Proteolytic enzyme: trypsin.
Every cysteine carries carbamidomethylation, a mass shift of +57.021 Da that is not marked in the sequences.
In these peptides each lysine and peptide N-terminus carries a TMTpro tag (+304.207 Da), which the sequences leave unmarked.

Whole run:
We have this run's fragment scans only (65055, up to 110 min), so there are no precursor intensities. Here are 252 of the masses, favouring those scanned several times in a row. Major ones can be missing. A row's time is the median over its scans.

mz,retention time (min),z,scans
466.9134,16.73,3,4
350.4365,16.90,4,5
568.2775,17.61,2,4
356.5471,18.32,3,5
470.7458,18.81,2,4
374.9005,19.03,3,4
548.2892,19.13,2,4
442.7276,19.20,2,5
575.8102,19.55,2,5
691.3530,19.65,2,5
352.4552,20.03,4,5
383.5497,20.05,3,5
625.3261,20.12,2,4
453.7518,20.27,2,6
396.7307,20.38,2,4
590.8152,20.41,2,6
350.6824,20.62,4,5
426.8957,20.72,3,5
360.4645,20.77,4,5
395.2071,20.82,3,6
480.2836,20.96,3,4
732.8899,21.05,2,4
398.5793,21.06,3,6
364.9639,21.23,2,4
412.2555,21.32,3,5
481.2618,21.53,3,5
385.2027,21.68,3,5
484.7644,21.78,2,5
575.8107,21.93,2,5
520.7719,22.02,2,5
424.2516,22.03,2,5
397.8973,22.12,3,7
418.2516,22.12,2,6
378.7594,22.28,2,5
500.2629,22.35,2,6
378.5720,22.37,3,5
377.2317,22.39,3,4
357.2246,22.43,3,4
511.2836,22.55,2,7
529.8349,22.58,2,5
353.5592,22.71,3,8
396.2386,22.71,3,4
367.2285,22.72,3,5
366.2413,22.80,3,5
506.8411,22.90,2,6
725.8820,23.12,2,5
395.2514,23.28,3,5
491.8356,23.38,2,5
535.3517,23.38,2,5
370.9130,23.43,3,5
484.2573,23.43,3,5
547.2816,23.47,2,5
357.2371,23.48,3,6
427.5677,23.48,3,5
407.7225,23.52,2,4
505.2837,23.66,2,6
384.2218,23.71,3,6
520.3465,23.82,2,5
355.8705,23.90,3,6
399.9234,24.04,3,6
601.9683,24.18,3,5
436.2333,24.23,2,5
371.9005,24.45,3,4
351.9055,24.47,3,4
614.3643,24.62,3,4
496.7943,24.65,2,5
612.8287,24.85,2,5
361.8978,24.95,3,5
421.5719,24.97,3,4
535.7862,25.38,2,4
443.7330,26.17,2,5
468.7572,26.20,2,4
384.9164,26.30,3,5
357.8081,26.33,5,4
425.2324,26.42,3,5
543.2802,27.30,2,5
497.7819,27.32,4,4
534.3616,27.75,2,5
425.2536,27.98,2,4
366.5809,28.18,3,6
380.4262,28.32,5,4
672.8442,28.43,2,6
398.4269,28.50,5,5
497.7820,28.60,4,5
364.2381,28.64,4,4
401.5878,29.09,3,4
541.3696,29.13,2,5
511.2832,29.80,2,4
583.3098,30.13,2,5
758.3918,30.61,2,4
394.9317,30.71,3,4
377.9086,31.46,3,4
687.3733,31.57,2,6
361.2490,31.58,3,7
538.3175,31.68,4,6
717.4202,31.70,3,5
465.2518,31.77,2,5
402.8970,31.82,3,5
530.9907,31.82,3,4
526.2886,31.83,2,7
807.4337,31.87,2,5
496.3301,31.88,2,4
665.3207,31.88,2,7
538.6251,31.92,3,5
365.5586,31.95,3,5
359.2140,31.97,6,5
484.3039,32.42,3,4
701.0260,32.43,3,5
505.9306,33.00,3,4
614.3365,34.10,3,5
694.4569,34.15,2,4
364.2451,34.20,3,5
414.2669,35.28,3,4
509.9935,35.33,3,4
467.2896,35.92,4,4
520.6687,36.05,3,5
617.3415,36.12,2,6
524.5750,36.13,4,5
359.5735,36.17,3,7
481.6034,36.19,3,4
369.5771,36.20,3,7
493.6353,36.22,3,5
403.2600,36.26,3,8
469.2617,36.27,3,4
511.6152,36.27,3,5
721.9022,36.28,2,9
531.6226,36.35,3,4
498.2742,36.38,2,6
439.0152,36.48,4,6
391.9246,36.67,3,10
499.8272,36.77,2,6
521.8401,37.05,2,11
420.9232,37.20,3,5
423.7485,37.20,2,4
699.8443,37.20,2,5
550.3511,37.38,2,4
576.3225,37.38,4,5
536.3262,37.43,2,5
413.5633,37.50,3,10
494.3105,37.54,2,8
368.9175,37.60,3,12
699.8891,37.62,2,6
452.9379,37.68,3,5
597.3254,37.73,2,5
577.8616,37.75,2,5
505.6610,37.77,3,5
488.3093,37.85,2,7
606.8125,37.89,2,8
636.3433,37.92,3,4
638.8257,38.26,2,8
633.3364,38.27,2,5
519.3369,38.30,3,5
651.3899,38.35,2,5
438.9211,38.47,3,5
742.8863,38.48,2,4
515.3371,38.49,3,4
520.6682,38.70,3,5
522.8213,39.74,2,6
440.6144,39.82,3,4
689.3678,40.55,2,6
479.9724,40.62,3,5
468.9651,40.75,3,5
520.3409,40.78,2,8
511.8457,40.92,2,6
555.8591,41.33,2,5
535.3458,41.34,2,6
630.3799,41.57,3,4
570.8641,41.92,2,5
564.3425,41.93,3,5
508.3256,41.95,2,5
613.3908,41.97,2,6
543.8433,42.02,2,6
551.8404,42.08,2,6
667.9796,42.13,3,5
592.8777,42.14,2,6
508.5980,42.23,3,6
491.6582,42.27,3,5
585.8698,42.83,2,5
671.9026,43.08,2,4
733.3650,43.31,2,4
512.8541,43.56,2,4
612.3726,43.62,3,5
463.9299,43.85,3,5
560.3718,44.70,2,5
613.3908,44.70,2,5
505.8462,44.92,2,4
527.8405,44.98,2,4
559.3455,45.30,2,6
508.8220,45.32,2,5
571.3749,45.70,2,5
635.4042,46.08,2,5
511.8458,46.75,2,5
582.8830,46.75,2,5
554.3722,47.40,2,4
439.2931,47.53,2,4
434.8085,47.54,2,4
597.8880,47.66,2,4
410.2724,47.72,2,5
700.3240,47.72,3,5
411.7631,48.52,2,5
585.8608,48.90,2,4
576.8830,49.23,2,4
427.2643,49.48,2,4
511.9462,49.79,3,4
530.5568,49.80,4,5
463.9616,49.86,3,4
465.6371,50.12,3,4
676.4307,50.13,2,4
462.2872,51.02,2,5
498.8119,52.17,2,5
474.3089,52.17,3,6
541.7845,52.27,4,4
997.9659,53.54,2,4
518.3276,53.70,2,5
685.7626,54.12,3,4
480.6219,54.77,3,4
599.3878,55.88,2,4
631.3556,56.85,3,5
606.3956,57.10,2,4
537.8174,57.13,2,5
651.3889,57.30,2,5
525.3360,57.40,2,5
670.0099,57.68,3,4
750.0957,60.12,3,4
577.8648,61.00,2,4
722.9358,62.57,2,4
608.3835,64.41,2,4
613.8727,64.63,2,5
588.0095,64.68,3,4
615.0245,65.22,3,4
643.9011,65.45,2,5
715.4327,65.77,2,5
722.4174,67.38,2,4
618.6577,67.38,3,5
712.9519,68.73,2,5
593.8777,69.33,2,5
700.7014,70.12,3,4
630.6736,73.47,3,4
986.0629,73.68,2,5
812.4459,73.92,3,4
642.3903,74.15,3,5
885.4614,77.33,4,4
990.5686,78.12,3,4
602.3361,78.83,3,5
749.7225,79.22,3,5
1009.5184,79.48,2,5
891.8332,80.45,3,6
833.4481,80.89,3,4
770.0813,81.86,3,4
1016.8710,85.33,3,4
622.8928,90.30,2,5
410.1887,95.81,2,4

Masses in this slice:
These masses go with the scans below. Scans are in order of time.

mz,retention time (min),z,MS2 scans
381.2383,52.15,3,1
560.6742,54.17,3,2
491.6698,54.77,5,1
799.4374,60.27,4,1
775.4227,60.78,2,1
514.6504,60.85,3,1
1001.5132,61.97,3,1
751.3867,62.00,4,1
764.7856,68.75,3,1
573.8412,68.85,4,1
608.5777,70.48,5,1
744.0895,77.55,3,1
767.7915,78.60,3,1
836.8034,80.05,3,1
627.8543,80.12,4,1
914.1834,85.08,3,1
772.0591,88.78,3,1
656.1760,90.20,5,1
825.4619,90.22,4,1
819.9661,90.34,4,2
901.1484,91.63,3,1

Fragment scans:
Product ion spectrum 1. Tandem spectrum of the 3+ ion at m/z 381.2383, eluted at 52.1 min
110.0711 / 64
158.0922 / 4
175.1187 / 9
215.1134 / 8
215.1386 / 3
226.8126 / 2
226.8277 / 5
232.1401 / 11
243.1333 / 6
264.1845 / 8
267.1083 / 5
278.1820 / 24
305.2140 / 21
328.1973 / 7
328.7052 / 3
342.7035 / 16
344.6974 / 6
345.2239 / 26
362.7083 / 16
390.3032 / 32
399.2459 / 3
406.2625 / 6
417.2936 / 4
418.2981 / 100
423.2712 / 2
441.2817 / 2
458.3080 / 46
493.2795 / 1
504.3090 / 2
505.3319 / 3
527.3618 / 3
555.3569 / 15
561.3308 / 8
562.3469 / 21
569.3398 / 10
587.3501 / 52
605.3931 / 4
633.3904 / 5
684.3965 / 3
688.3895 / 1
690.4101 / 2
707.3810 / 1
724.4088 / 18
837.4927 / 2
Candidate peptides:
1. IHELIGR	secure, 99%
What each peak is: y1 175.12, y2 232.14, y3 345.22, y4 458.31, y5 587.35, y6 724.41, y6(2+) 362.71, b1 418.30, b2 555.36, b2(2+) 278.18, b3 684.40, b3(2+) 342.70, b4(2+) 399.25, y1-NH3 158.09, y2-NH3 215.11, y3-NH3 328.20, y4-NH3 441.28, y5-H2O 569.34, y6-NH3 707.38, a1 390.30, a2 527.36, EL-CO internal 215.14, EL internal 243.13, HE internal 267.11, HELI internal 493.28, imm. H 110.07, whole tag 305.21

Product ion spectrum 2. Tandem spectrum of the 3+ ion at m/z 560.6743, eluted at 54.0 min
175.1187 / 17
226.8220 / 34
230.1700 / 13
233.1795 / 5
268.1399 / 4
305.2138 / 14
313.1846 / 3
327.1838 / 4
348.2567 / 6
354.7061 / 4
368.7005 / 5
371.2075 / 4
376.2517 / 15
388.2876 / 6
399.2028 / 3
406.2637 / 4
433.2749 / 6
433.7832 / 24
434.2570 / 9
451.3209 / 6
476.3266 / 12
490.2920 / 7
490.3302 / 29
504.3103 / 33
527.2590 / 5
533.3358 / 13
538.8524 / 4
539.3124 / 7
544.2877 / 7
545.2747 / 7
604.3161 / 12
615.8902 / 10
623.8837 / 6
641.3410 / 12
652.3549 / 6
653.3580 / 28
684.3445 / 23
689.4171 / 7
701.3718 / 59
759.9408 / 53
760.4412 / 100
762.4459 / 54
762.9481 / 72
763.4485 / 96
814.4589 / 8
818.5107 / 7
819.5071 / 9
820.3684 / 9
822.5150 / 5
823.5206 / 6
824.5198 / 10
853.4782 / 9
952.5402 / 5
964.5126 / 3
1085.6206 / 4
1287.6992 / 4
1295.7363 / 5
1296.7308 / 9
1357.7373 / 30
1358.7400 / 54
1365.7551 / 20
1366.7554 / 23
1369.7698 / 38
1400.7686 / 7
Candidate peptides:
1. EKLPPGFQR	secure, 99%
What each peak is: y1 175.12, y5 604.32, y6 701.37, y7 814.46, y8(2+) 623.88, b1 434.26, b2(2+) 433.78, b3(2+) 490.33, b4(2+) 538.85, b6(2+) 615.89, b7(2+) 689.42, y6-NH3 684.34, a1 406.26, whole tag 305.21

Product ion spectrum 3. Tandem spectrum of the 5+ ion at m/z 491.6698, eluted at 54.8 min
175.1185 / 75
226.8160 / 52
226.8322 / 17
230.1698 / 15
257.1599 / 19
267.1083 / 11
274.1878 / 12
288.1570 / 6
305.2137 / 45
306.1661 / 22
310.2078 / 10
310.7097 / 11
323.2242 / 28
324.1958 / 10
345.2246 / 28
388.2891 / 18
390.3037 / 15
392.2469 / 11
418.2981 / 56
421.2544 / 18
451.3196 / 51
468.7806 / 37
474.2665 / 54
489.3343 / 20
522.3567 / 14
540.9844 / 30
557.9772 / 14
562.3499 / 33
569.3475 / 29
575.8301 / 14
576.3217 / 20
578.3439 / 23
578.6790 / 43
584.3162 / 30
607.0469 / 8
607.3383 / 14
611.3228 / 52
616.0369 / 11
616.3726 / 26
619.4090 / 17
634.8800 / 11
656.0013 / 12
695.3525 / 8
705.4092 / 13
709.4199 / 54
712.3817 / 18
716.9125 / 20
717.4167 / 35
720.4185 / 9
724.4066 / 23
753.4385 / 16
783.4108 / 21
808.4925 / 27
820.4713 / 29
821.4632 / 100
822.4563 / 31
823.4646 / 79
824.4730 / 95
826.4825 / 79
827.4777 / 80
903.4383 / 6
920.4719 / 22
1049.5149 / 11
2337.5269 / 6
Candidate peptides:
1. LASEMKHEHAQYFVR	secure, 99%
What each peak is: y1 175.12, y2 274.19, y3 421.25, y4 584.32, y5 712.38, y6 783.41, y7 920.47, y8 1049.51, y13(3+) 656.00, b1 418.30, b2 489.33, b4 705.41, b6(2+) 634.88, b9(3+) 557.98, y2-NH3 257.16, y5-NH3 695.35, y7-NH3 903.44, a1 390.30, whole tag 305.21

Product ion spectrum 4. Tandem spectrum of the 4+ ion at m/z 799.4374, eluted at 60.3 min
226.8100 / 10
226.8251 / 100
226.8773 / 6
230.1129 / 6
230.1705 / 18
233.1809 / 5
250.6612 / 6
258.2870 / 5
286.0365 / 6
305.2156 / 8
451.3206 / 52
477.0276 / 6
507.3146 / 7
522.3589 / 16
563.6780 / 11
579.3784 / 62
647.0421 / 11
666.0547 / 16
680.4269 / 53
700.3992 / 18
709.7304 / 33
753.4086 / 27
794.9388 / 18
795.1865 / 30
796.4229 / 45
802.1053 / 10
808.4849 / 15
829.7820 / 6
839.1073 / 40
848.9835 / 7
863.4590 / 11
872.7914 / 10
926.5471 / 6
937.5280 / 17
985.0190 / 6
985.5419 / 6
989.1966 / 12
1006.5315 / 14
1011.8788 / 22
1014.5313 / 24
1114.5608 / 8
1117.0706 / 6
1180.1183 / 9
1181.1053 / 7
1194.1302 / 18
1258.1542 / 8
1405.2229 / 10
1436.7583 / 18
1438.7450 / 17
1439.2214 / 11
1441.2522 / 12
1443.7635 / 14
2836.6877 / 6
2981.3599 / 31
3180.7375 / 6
Candidate peptides:
1. KFEENKYSGMMEQTGAK	secure, 99%
What each peak is: y1 451.32, y2 522.36, y3 579.38, y4 680.43, y5 808.48, y6 937.53, b3(2+) 507.31, b6(3+) 563.68, b7(2+) 926.55, b8(3+) 647.04, b9(3+) 666.05, b10(3+) 709.73, b11(3+) 753.41, b12(2+) 1194.13, b12(3+) 796.42, b13(2+) 1258.15, b13(3+) 839.11, b14(3+) 872.79, p-H2O(4+) 794.94, p-NH3(4+) 795.19, QT internal 230.11, whole tag 305.22

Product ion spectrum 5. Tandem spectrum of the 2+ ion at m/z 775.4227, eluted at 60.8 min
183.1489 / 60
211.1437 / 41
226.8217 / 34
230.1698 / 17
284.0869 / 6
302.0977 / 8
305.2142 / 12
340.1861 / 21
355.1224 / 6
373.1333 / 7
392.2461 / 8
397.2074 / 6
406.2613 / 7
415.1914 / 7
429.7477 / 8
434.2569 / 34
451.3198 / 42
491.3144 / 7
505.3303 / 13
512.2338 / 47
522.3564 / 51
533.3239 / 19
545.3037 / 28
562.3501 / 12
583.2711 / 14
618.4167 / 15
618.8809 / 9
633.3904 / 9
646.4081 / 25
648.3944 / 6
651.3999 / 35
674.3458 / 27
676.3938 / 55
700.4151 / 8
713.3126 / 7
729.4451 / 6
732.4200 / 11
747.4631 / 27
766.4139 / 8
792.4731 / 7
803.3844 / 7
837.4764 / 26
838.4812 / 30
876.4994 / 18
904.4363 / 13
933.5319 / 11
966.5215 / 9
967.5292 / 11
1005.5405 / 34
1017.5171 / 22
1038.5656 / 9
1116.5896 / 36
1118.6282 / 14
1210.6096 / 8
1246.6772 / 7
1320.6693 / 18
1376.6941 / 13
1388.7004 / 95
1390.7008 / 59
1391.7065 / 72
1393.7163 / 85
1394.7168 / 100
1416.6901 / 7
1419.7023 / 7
Candidate peptides:
1. EVLTEELQER	secure, 99%
What each peak is: y4 545.30, y5 674.35, y6 803.38, y7 904.44, y8 1017.52, y9 1116.59, b1 434.26, b2 533.32, b3 646.41, b4 747.46, b5 876.50, b6 1005.54, b7 1118.63, b8 1246.68, y3-NH3 415.19, b4-H2O 729.45, a1 406.26, a2 505.33, a3 618.42, p-H2O(2+) 766.41, whole tag 305.21

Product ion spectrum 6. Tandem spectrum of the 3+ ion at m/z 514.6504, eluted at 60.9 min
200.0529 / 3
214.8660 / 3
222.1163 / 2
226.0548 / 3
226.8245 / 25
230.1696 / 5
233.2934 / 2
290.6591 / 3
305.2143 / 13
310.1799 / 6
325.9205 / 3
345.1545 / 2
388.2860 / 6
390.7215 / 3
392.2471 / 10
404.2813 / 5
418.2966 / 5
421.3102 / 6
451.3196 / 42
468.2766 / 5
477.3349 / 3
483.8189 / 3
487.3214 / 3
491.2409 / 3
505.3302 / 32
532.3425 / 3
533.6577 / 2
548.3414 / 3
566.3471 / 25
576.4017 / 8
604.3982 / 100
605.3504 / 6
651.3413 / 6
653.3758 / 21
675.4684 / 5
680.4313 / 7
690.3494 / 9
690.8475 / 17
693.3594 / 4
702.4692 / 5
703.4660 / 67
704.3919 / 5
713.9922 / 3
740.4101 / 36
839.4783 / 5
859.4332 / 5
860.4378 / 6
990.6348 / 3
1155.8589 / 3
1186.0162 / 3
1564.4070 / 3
Candidate peptides:
1. SLVVVSSDK	secure, 99%
What each peak is: y1 451.32, y2 566.35, y3 653.38, y4 740.41, y5 839.48, b1 392.25, b2 505.33, b3 604.40, b4 703.47, y2-H2O 548.34, b2-H2O 487.32, a2 477.33, a3 576.40, a4 675.47, whole tag 305.21

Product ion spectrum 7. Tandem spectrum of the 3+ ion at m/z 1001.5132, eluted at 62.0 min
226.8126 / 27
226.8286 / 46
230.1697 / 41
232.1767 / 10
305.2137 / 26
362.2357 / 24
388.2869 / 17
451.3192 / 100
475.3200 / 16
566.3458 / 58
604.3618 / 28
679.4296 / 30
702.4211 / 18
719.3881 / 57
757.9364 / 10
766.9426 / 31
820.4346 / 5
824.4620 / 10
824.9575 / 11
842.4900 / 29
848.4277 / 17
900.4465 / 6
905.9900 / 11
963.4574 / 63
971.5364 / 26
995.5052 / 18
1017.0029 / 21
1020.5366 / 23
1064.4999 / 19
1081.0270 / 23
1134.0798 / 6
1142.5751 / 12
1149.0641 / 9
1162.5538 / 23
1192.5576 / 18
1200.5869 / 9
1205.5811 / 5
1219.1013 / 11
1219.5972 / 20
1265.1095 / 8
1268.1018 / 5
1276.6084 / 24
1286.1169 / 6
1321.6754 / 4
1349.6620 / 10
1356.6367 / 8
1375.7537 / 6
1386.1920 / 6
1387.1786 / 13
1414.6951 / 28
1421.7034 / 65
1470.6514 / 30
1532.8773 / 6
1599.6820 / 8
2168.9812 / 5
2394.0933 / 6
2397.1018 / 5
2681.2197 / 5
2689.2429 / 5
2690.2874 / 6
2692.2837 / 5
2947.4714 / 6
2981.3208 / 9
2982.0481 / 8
Candidate peptides:
1. GLEDEDTQYDEKEYIDK	secure, 99%
What each peak is: y1 451.32, y2 566.35, y3 679.43, y4 842.49, y5 971.54, y6(2+) 702.42, y7 1532.88, y7(2+) 766.94, y8(2+) 824.46, y9(2+) 905.99, y11(2+) 1020.54, y13(2+) 1142.58, b1 362.24, b2 475.32, b3 604.36, b4 719.39, b5 848.43, b6 963.46, b7 1064.50, b8 1192.56, b10 1470.65, b11 1599.68, b13(2+) 1081.03, b14(2+) 1162.55, b15(2+) 1219.10, b16(2+) 1276.61, y7-H2O(2+) 757.94, b16-NH3(2+) 1268.10, a5 820.43, p-H2O(3+) 995.51, whole tag 305.21, y8(2+) M+1 824.96, b15(2+) M+1 1219.60

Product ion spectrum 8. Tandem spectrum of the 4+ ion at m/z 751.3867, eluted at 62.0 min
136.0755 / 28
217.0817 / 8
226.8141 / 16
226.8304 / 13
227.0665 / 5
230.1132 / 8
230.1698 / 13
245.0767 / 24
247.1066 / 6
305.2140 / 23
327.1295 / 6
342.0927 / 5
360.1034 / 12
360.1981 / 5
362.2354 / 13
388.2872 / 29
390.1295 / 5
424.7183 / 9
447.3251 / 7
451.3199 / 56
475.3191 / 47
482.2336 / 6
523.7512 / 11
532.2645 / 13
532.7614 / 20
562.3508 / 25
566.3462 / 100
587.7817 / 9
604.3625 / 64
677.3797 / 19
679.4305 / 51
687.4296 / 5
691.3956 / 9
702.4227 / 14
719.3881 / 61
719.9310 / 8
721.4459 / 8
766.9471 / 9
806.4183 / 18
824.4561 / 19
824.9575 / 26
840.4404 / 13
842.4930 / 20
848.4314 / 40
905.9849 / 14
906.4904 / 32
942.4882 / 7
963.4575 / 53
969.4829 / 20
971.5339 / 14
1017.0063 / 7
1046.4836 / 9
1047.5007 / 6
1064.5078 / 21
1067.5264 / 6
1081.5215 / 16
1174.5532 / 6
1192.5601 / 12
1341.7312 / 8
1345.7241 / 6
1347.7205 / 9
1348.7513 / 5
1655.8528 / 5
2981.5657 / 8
The same neutral mass as scan 7, in a different charge state and at about the same time. Recurring here: scan 7's y2, y3, y4, y5, y6(2+), y7(2+), y8(2+) and y9(2+).
Candidate peptides:
1. GLEDEDTQYDEKEYIDK	secure, 99%
What each peak is: y1 451.32, y2 566.35, y3 679.43, y4 842.49, y5 971.53, y6(2+) 702.42, y7(2+) 766.95, y8(2+) 824.46, y9(2+) 905.98, b1 362.24, b2 475.32, b3 604.36, b4 719.39, b5 848.43, b6 963.46, b7 1064.51, b8 1192.56, b8-H2O 1174.55, a2 447.33, a4 691.40, DT internal 217.08, ED-H2O internal 227.07, TQ internal 230.11, ED internal 245.08, DED-H2O internal 342.09, DED internal 360.10, EK internal 562.35, DEK internal 677.38, DEKE internal 806.42, YDEK internal 840.44, imm. Y 136.08, whole tag 305.21, y8(2+) M+1 824.96

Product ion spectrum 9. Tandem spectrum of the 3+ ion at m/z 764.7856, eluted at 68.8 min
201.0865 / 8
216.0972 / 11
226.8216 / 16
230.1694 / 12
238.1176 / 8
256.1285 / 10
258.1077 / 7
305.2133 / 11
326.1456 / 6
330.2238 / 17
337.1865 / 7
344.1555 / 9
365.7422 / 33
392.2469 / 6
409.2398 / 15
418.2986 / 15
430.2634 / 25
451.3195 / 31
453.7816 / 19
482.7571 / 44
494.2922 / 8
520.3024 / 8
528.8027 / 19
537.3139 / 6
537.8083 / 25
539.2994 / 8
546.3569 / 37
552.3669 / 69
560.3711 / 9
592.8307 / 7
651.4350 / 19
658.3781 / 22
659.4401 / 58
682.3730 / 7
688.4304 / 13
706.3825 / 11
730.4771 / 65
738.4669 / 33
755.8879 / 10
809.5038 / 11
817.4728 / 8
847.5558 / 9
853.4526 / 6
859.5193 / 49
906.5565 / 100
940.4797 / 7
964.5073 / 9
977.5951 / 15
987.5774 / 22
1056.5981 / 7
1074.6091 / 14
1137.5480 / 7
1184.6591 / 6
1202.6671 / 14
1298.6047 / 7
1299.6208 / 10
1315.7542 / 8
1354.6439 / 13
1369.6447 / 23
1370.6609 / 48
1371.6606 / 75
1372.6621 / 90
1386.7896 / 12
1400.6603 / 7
Candidate peptides:
1. IQIAEQSQLAPASVTK	secure, 99%
What each peak is: y1 451.32, y2 552.37, y3 651.44, y4 738.47, y5 809.50, y6 906.56, y6(2+) 453.78, y7 977.60, b1 418.30, b2 546.36, b3 659.44, b4 730.48, b5 859.52, b6 987.58, b7 1074.61, b8 1202.67, b9 1315.75, b10 1386.79, b7-H2O 1056.60, b8-H2O 1184.66, AE internal 201.09, QS internal 216.10, PAS-H2O internal 238.12, PAS internal 256.13, EQ internal 258.11, QSQ-H2O internal 326.15, QSQ internal 344.16, whole tag 305.21

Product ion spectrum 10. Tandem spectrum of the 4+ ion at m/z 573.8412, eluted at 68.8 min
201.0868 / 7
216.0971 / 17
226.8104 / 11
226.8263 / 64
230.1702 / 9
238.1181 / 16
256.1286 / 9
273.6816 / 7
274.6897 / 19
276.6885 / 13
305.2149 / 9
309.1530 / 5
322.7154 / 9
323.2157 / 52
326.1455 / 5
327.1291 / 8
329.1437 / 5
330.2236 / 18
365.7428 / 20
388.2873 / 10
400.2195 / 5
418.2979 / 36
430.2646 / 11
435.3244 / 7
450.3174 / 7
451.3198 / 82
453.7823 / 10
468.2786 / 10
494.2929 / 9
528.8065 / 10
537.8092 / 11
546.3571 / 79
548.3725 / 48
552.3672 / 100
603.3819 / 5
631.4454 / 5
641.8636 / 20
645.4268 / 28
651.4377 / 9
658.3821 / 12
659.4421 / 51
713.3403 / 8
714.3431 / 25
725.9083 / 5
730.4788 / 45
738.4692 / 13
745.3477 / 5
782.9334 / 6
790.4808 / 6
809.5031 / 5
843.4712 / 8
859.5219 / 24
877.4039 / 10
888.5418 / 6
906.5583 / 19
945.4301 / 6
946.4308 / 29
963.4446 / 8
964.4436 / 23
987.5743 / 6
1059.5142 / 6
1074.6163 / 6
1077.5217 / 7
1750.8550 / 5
Same neutral mass as scan 9, at another charge and at about the same time. Recurring here: scan 9's b7, y1, y2, y3, y4, y5, y6 and y6(2+).
Candidate peptides:
1. IQIAEQSQLAPASVTK	secure, 99%
What each peak is: y1 451.32, y2 552.37, y2(2+) 276.69, y3 651.44, y4 738.47, y5 809.50, y6 906.56, y6(2+) 453.78, b1 418.30, b2 546.36, b3 659.44, b4 730.48, b5 859.52, b6 987.57, b7 1074.62, y6-H2O 888.54, a3 631.45, AE internal 201.09, QS internal 216.10, PAS-H2O internal 238.12, PAS internal 256.13, AEQ internal 329.14, SQLA internal 400.22, whole tag 305.21
Likely interfering peptide: YMDYSLPPK, charge 3, m/z 574.65; its peaks: y2 548.37, y3 645.43, b3 714.34, b4 877.40, b5 964.44, b6 1077.52

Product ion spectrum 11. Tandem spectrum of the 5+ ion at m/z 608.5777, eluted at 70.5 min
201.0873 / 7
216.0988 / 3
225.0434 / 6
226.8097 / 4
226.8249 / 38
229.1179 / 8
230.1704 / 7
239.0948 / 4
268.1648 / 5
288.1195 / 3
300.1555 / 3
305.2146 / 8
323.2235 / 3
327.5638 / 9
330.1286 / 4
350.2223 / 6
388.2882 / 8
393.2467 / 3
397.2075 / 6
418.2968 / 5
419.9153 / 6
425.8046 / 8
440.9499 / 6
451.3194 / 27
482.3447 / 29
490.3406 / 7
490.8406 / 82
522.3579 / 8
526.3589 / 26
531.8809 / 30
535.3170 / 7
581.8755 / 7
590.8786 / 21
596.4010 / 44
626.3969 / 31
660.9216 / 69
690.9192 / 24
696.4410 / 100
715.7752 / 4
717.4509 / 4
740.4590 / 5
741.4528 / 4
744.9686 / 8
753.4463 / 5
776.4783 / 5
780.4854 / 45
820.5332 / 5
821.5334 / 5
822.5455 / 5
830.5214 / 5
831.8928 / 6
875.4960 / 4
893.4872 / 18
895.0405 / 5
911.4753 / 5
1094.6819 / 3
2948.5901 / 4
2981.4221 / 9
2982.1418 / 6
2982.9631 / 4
Candidate peptides:
1. LKLVEEAPAVEAEAPKK	secure, 99%
What each peak is: y1 451.32, y3(2+) 490.84, y3(3+) 327.56, y4(2+) 526.36, y5(2+) 590.88, y6(2+) 626.40, y7(2+) 690.92, y8(2+) 740.46, b1 418.30, b2(2+) 425.80, b3(2+) 482.34, b4(2+) 531.88, b5(2+) 596.40, b6(2+) 660.92, b7(2+) 696.44, b8(2+) 744.97, b9(2+) 780.49, y5-H2O(2+) 581.88, EA internal 201.09, VE internal 229.12, PAV internal 268.16, AVE internal 300.16, EEA internal 330.13, PAVE internal 397.21, whole tag 305.21

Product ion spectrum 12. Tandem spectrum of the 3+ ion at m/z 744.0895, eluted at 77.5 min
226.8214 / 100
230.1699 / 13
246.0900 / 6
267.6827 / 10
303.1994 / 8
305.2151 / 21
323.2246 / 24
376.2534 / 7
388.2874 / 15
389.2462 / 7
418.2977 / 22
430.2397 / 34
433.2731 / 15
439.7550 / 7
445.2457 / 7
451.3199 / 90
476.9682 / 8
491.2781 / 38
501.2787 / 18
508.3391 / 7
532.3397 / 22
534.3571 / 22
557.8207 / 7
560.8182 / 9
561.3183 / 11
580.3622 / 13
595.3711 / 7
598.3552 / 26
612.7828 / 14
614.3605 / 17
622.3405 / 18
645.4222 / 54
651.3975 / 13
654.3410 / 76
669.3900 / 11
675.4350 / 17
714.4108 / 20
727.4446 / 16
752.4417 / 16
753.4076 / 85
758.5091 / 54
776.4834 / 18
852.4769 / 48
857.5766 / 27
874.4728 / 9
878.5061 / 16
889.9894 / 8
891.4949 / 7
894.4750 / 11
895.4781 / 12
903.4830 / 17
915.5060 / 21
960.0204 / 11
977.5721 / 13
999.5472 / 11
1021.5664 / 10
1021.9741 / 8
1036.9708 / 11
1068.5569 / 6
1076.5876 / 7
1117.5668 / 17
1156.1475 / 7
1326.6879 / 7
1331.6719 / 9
Candidate peptides:
1. QVLIVQQSDGMILAPASR	secure, 99%
What each peak is: y4 430.24, y5 501.28, y6 614.36, y7 727.44, y9 915.51, y11 1117.57, b1 433.27, b2 532.34, b3 645.42, b4 758.51, b5 857.58, whole tag 305.22
Likely interfering peptide: IGTVTMNVGEAVTAEK, charge 3, m/z 743.42; its peaks: y1 451.32, y2 580.36, y3 651.40, b4 675.44, y4 752.44, b5 776.48, b7 1021.57

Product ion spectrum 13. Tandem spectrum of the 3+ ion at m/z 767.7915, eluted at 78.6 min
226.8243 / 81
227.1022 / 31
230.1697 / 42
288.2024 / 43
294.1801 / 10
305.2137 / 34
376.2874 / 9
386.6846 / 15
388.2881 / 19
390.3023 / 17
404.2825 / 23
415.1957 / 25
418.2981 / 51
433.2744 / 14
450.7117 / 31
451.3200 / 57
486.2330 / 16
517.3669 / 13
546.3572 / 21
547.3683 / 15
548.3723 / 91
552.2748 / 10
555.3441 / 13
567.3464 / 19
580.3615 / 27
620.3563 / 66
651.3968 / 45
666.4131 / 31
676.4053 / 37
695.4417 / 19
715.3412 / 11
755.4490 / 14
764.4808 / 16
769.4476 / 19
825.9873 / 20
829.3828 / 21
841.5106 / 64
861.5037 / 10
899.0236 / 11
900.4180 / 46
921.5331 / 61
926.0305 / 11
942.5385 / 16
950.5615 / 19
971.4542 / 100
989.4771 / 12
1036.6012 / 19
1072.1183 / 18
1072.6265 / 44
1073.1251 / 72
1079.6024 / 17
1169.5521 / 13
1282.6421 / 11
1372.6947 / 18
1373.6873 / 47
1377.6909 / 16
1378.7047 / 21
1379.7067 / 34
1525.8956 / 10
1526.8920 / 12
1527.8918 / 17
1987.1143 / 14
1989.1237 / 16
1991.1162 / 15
Candidate peptides:
1. LSN[+0.9840]GKIEWLAEK	secure, 99%
What each peak is: y1 451.32, y2 580.36, y3 651.40, y4 764.48, y5 950.56, y6 1079.60, y9(2+) 841.51, y10(2+) 899.02, y11(2+) 942.54, b1 418.30, b3 620.36, b5(2+) 555.34, b7(2+) 676.41, b8(2+) 769.45, b9(2+) 825.99, b10(2+) 861.50, b11(2+) 926.03, a1 390.30, whole tag 305.21

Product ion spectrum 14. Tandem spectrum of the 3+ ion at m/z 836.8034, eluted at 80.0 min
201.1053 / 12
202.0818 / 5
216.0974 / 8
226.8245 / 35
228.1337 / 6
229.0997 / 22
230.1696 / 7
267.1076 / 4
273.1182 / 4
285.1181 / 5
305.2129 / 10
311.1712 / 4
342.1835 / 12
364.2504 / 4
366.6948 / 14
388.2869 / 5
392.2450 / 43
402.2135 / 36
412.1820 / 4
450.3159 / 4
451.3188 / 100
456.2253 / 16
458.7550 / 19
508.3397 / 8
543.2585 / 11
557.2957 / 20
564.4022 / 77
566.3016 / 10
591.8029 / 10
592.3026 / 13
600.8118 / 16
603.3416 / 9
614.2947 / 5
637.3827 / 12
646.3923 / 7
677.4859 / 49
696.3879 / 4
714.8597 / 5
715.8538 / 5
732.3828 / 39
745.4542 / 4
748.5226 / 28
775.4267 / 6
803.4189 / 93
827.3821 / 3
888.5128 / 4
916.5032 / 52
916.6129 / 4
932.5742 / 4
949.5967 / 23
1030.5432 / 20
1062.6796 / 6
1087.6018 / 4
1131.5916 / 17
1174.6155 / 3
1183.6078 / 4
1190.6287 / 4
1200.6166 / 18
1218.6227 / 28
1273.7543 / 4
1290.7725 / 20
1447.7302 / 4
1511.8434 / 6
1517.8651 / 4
Candidate peptides:
1. SPGGEAINTSPMLNSALLK	secure, 99%
What each peak is: y1 451.32, y2 564.40, y3 677.49, y4 748.52, y6 949.60, y7 1062.68, y9 1290.77, b1 392.25, b4 603.34, b5 732.38, b6 803.42, b7 916.50, b8 1030.54, b9 1131.59, b10 1218.62, y6-NH3 932.57, y9-NH3 1273.75, y9-NH3(2+) 637.38, b10-H2O 1200.62, a1 364.25, a6 775.43, a7 888.51, a10 1190.63, PM-CO internal 201.11, NS internal 202.08, NT internal 216.10, IN internal 228.13, PM internal 229.10, NSA internal 273.12, PML internal 342.18, PGGEA internal 412.18, PMLN internal 456.23, PMLNS internal 543.26, PMLNSA internal 614.29, whole tag 305.21

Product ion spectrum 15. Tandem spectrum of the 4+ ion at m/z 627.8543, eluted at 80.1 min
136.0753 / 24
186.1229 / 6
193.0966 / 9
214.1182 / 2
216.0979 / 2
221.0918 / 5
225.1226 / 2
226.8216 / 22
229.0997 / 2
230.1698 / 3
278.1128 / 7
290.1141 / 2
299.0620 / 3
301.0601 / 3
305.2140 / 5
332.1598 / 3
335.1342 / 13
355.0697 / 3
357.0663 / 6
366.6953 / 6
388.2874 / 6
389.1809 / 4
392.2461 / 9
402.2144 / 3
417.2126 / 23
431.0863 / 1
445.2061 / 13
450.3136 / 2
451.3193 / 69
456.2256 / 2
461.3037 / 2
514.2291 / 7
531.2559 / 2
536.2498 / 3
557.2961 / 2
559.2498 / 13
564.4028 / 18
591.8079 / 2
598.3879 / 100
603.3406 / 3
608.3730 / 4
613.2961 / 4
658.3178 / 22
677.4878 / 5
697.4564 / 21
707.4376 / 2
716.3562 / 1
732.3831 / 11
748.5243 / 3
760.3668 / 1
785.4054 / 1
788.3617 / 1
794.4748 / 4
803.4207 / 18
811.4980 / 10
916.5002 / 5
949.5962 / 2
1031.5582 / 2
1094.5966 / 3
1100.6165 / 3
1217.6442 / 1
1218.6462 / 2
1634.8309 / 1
The same neutral mass as scan 14, at another charge and at about the same time. Shared peaks include that scan's b5, b6, b7, y1, y2, y3, y4 and y6.
Candidate peptides:
1. SPGGEAINTSPMLNSALLK	secure, 99%
What each peak is: y1 451.32, y2 564.40, y3 677.49, y4 748.52, y6 949.60, b1 392.25, b4 603.34, b5 732.38, b6 803.42, b7 916.50, b6-H2O 785.41, a2 461.30, PMLN internal 456.23, whole tag 305.21

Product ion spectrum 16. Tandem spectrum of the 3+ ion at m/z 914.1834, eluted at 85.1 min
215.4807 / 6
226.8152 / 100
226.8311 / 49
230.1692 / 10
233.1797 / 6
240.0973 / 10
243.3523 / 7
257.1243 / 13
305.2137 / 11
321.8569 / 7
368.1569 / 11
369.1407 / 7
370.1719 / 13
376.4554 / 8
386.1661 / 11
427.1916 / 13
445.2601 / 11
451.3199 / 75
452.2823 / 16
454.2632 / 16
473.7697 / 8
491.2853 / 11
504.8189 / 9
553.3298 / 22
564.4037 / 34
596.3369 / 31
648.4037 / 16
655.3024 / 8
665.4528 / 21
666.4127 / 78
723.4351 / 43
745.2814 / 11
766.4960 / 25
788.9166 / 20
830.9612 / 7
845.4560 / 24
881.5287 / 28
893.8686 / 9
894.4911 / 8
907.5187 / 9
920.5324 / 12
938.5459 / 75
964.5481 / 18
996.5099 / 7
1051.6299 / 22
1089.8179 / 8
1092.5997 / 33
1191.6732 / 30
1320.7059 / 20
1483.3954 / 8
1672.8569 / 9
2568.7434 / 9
Candidate peptides:
1. FTIGPSGQVEQQLIGDTTLK	secure, 99%
What each peak is: y1 451.32, y2 564.40, y3 665.45, y4 766.50, y5 881.53, y6 938.55, y7 1051.63, b1 452.28, b2 553.33, b3 666.41, b4 723.44, b6 907.52, b7 964.55, b8 1092.60, b9 1191.67, b10 1320.71, y6-H2O 920.53, b3-H2O 648.40, QQ internal 257.12, EQQ-H2O internal 368.16, PSGQ internal 370.17, EQQ internal 386.17, whole tag 305.21

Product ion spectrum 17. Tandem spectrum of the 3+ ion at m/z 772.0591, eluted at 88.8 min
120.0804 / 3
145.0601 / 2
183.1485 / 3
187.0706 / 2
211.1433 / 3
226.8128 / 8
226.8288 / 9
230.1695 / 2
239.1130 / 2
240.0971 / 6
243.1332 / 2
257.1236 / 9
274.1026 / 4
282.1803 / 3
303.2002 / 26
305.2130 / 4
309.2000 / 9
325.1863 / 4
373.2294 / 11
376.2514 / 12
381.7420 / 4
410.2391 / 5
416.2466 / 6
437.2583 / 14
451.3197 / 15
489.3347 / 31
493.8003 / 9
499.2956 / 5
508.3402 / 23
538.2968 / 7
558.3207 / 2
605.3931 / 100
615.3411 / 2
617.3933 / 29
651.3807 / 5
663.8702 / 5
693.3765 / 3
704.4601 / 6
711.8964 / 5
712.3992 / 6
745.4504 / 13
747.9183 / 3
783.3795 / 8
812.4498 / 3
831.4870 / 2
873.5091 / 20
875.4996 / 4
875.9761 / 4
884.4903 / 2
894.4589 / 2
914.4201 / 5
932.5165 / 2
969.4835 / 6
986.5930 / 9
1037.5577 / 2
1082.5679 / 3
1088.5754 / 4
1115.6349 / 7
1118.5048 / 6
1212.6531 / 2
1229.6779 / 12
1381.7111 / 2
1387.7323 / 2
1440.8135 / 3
Candidate peptides:
1. EAYDMFGIIFEGHPNLR as its M+1 isotope	probable, 85%
What each peak is: y4 499.30, y6 693.38, y8 969.48, y9 1082.57, b4 783.38, b5 914.42, b7 1118.50, imm. F 120.08, whole tag 305.21

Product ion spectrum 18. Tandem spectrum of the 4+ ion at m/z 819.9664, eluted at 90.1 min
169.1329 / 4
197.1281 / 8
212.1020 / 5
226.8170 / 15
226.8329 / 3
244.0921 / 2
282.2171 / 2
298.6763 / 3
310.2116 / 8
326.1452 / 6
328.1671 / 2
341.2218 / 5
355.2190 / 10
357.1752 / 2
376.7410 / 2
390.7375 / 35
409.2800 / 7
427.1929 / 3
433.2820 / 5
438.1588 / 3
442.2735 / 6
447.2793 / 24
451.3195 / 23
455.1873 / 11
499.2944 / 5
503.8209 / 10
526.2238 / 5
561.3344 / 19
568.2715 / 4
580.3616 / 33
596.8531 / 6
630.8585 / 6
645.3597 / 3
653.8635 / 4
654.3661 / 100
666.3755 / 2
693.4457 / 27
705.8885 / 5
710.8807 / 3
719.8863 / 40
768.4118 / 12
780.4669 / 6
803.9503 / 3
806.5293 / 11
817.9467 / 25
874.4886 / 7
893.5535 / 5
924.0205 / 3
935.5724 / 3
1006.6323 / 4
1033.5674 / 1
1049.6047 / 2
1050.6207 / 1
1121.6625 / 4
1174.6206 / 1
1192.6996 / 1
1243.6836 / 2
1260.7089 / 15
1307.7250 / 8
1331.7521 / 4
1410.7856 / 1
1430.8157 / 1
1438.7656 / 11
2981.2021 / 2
Candidate peptides:
1. HGPLALIDADMPVIVVAPNNELLEK	secure, 99%
What each peak is: y1 451.32, y2 580.36, y3 693.45, y4 806.53, y5 935.57, y6 1049.60, y8 1260.71, y8(2+) 630.86, y9 1331.75, y9(2+) 666.38, y10 1430.82, b1 442.27, b2 499.29, b3(2+) 298.68, b4(2+) 355.22, b5 780.47, b5(2+) 390.74, b6 893.55, b6(2+) 447.28, b7 1006.63, b7(2+) 503.82, b8 1121.66, b8(2+) 561.33, b9 1192.70, b9(2+) 596.85, b10 1307.73, b10(2+) 654.37, b11 1438.77, b11(2+) 719.89, b12(2+) 768.41, b13(2+) 817.95, b14(2+) 874.49, b15(2+) 924.02, y8-NH3 1243.68, b10-H2O(2+) 645.36, b11-H2O(2+) 710.88, PV-CO internal 169.13, PV internal 197.13, PN internal 212.10, NE internal 244.09, PVI internal 310.21, PNN internal 326.15, MPV internal 328.17, NEL internal 357.18, PVIV internal 409.28, PNNE internal 455.19, PNNEL internal 568.27

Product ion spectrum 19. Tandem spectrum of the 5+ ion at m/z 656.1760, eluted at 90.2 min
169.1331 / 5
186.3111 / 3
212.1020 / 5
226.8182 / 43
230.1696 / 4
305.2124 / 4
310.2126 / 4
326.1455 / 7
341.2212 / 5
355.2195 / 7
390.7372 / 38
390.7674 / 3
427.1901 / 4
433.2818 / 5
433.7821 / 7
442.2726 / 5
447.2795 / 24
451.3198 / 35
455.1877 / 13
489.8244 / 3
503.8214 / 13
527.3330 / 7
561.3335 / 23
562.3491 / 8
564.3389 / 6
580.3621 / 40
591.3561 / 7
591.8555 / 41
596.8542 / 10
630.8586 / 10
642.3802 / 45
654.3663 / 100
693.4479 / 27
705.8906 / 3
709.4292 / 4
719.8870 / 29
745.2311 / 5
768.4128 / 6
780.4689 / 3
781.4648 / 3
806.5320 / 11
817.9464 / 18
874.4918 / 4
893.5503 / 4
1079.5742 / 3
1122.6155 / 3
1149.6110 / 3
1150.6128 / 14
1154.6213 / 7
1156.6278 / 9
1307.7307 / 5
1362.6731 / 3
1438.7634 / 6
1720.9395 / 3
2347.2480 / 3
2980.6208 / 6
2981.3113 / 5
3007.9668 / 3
Same neutral mass as scan 18, in a different charge state and at about the same time. Shared peaks include that scan's b12(2+), b13(2+), b14(2+), y1, y2, y3, y4 and y8(2+).
Candidate peptides:
1. HGPLALIDADMPVIVVAPNNELLEK	secure, 99%
What each peak is: y1 451.32, y2 580.36, y3 693.45, y4 806.53, y8(2+) 630.86, b1 442.27, b4 709.43, b4(2+) 355.22, b5 780.47, b5(2+) 390.74, b6 893.55, b6(2+) 447.28, b7(2+) 503.82, b8(2+) 561.33, b9(2+) 596.85, b10 1307.73, b10(2+) 654.37, b11 1438.76, b11(2+) 719.89, b12(2+) 768.41, b13(2+) 817.95, b14(2+) 874.49, y2-H2O 562.35, PN internal 212.10, PVI internal 310.21, PNN internal 326.15, PNNE internal 455.19, whole tag 305.21

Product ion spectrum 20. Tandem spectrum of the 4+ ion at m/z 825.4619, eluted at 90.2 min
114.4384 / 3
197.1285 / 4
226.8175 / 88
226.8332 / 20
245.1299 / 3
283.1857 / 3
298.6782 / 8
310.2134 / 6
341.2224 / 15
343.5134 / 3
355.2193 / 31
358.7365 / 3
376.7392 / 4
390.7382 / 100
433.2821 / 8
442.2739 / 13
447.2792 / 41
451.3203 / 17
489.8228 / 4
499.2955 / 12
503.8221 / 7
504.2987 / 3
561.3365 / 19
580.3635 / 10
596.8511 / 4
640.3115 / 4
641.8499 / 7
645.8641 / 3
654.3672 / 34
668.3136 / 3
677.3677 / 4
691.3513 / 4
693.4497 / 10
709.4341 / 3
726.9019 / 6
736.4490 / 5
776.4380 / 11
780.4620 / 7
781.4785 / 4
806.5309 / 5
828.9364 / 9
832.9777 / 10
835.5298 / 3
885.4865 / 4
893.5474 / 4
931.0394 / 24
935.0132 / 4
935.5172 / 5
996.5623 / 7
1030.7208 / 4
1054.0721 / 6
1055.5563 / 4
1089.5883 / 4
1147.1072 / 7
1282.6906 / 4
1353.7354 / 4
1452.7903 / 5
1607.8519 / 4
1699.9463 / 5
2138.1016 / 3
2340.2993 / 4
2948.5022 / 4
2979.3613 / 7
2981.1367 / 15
Relative to scan 19, this peptide measures about 21.97 Da heavier. Shared peaks include that scan's b7(2+), b8(2+), b9(2+), b10(2+), y1, y2, y3 and y4. Moved by the same mass, divided by the ion's charge: scan 19's y8(2+) to 641.85.
Candidate peptides:
1. HGPLALIDADMPVIVVAPNNELLEK + a sodium ion in place of a proton (+21.982 Da) (site open)	probable, 90%
What each peak is: y1 451.32, y2 580.36, y3 693.45, y4 806.53, y8 1282.69, y8(2+) 641.85, y9 1353.74, y9(2+) 677.37, y10 1452.79, y10(2+) 726.90, y11(2+) 776.44, y12(2+) 832.98, y14(2+) 931.04, y15(2+) 996.56, y16(2+) 1054.07, y17(2+) 1089.59, y18(2+) 1147.11, b1 442.27, b2 499.30, b3(2+) 298.68, b4 709.43, b4(2+) 355.22, b5 780.46, b5(2+) 390.74, b6 893.55, b6(2+) 447.28, b7(2+) 503.82, b8(2+) 561.34, b9(2+) 596.85, b10(2+) 654.37, PV internal 197.13, PVI internal 310.21

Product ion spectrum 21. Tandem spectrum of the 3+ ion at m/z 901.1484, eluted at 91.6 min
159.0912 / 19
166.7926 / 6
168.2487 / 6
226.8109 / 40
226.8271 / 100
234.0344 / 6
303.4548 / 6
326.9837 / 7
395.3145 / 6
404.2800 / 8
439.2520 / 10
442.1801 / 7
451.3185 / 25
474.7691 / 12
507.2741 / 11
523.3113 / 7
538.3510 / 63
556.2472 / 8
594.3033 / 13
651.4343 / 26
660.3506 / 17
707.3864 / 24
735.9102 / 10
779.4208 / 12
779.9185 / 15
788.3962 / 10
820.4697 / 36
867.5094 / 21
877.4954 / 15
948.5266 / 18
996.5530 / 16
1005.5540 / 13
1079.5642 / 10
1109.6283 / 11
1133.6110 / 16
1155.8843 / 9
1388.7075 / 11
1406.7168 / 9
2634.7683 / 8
Candidate peptides:
1. SDSLLGAGQWSWLESELSK	secure, 99%
What each peak is: y1 451.32, y2 538.35, y3 651.43, y5 867.51, y6 996.55, y7 1109.63, b2 507.27, b3 594.30, b4 707.39, b5 820.47, b6 877.50, b7 948.53, b8 1005.55, b9 1133.61, b11 1406.72, b11-H2O 1388.71, imm. W 159.09

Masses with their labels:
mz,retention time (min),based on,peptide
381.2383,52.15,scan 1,IHELIGR
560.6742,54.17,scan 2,EKLPPGFQR
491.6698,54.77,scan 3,LASEMKHEHAQYFVR
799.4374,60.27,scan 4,KFEENKYSGMMEQTGAK
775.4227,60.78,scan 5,EVLTEELQER
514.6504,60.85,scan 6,SLVVVSSDK
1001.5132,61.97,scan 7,GLEDEDTQYDEKEYIDK
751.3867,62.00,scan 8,GLEDEDTQYDEKEYIDK
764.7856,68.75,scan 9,IQIAEQSQLAPASVTK
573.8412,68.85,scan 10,IQIAEQSQLAPASVTK
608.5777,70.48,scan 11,LKLVEEAPAVEAEAPKK
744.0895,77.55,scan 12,QVLIVQQSDGMILAPASR
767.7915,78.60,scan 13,LSN[+0.9840]GKIEWLAEK
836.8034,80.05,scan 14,SPGGEAINTSPMLNSALLK
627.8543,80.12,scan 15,SPGGEAINTSPMLNSALLK
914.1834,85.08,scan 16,FTIGPSGQVEQQLIGDTTLK
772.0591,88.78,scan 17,EAYDMFGIIFEGHPNLR as its M+1 isotope
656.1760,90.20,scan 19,HGPLALIDADMPVIVVAPNNELLEK
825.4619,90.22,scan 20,"HGPLALIDADMPVIVVAPNNELLEK plus a sodium ion in place of a proton (+21.982 Da), site not determined"
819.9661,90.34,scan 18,HGPLALIDADMPVIVVAPNNELLEK
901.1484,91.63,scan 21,SDSLLGAGQWSWLESELSK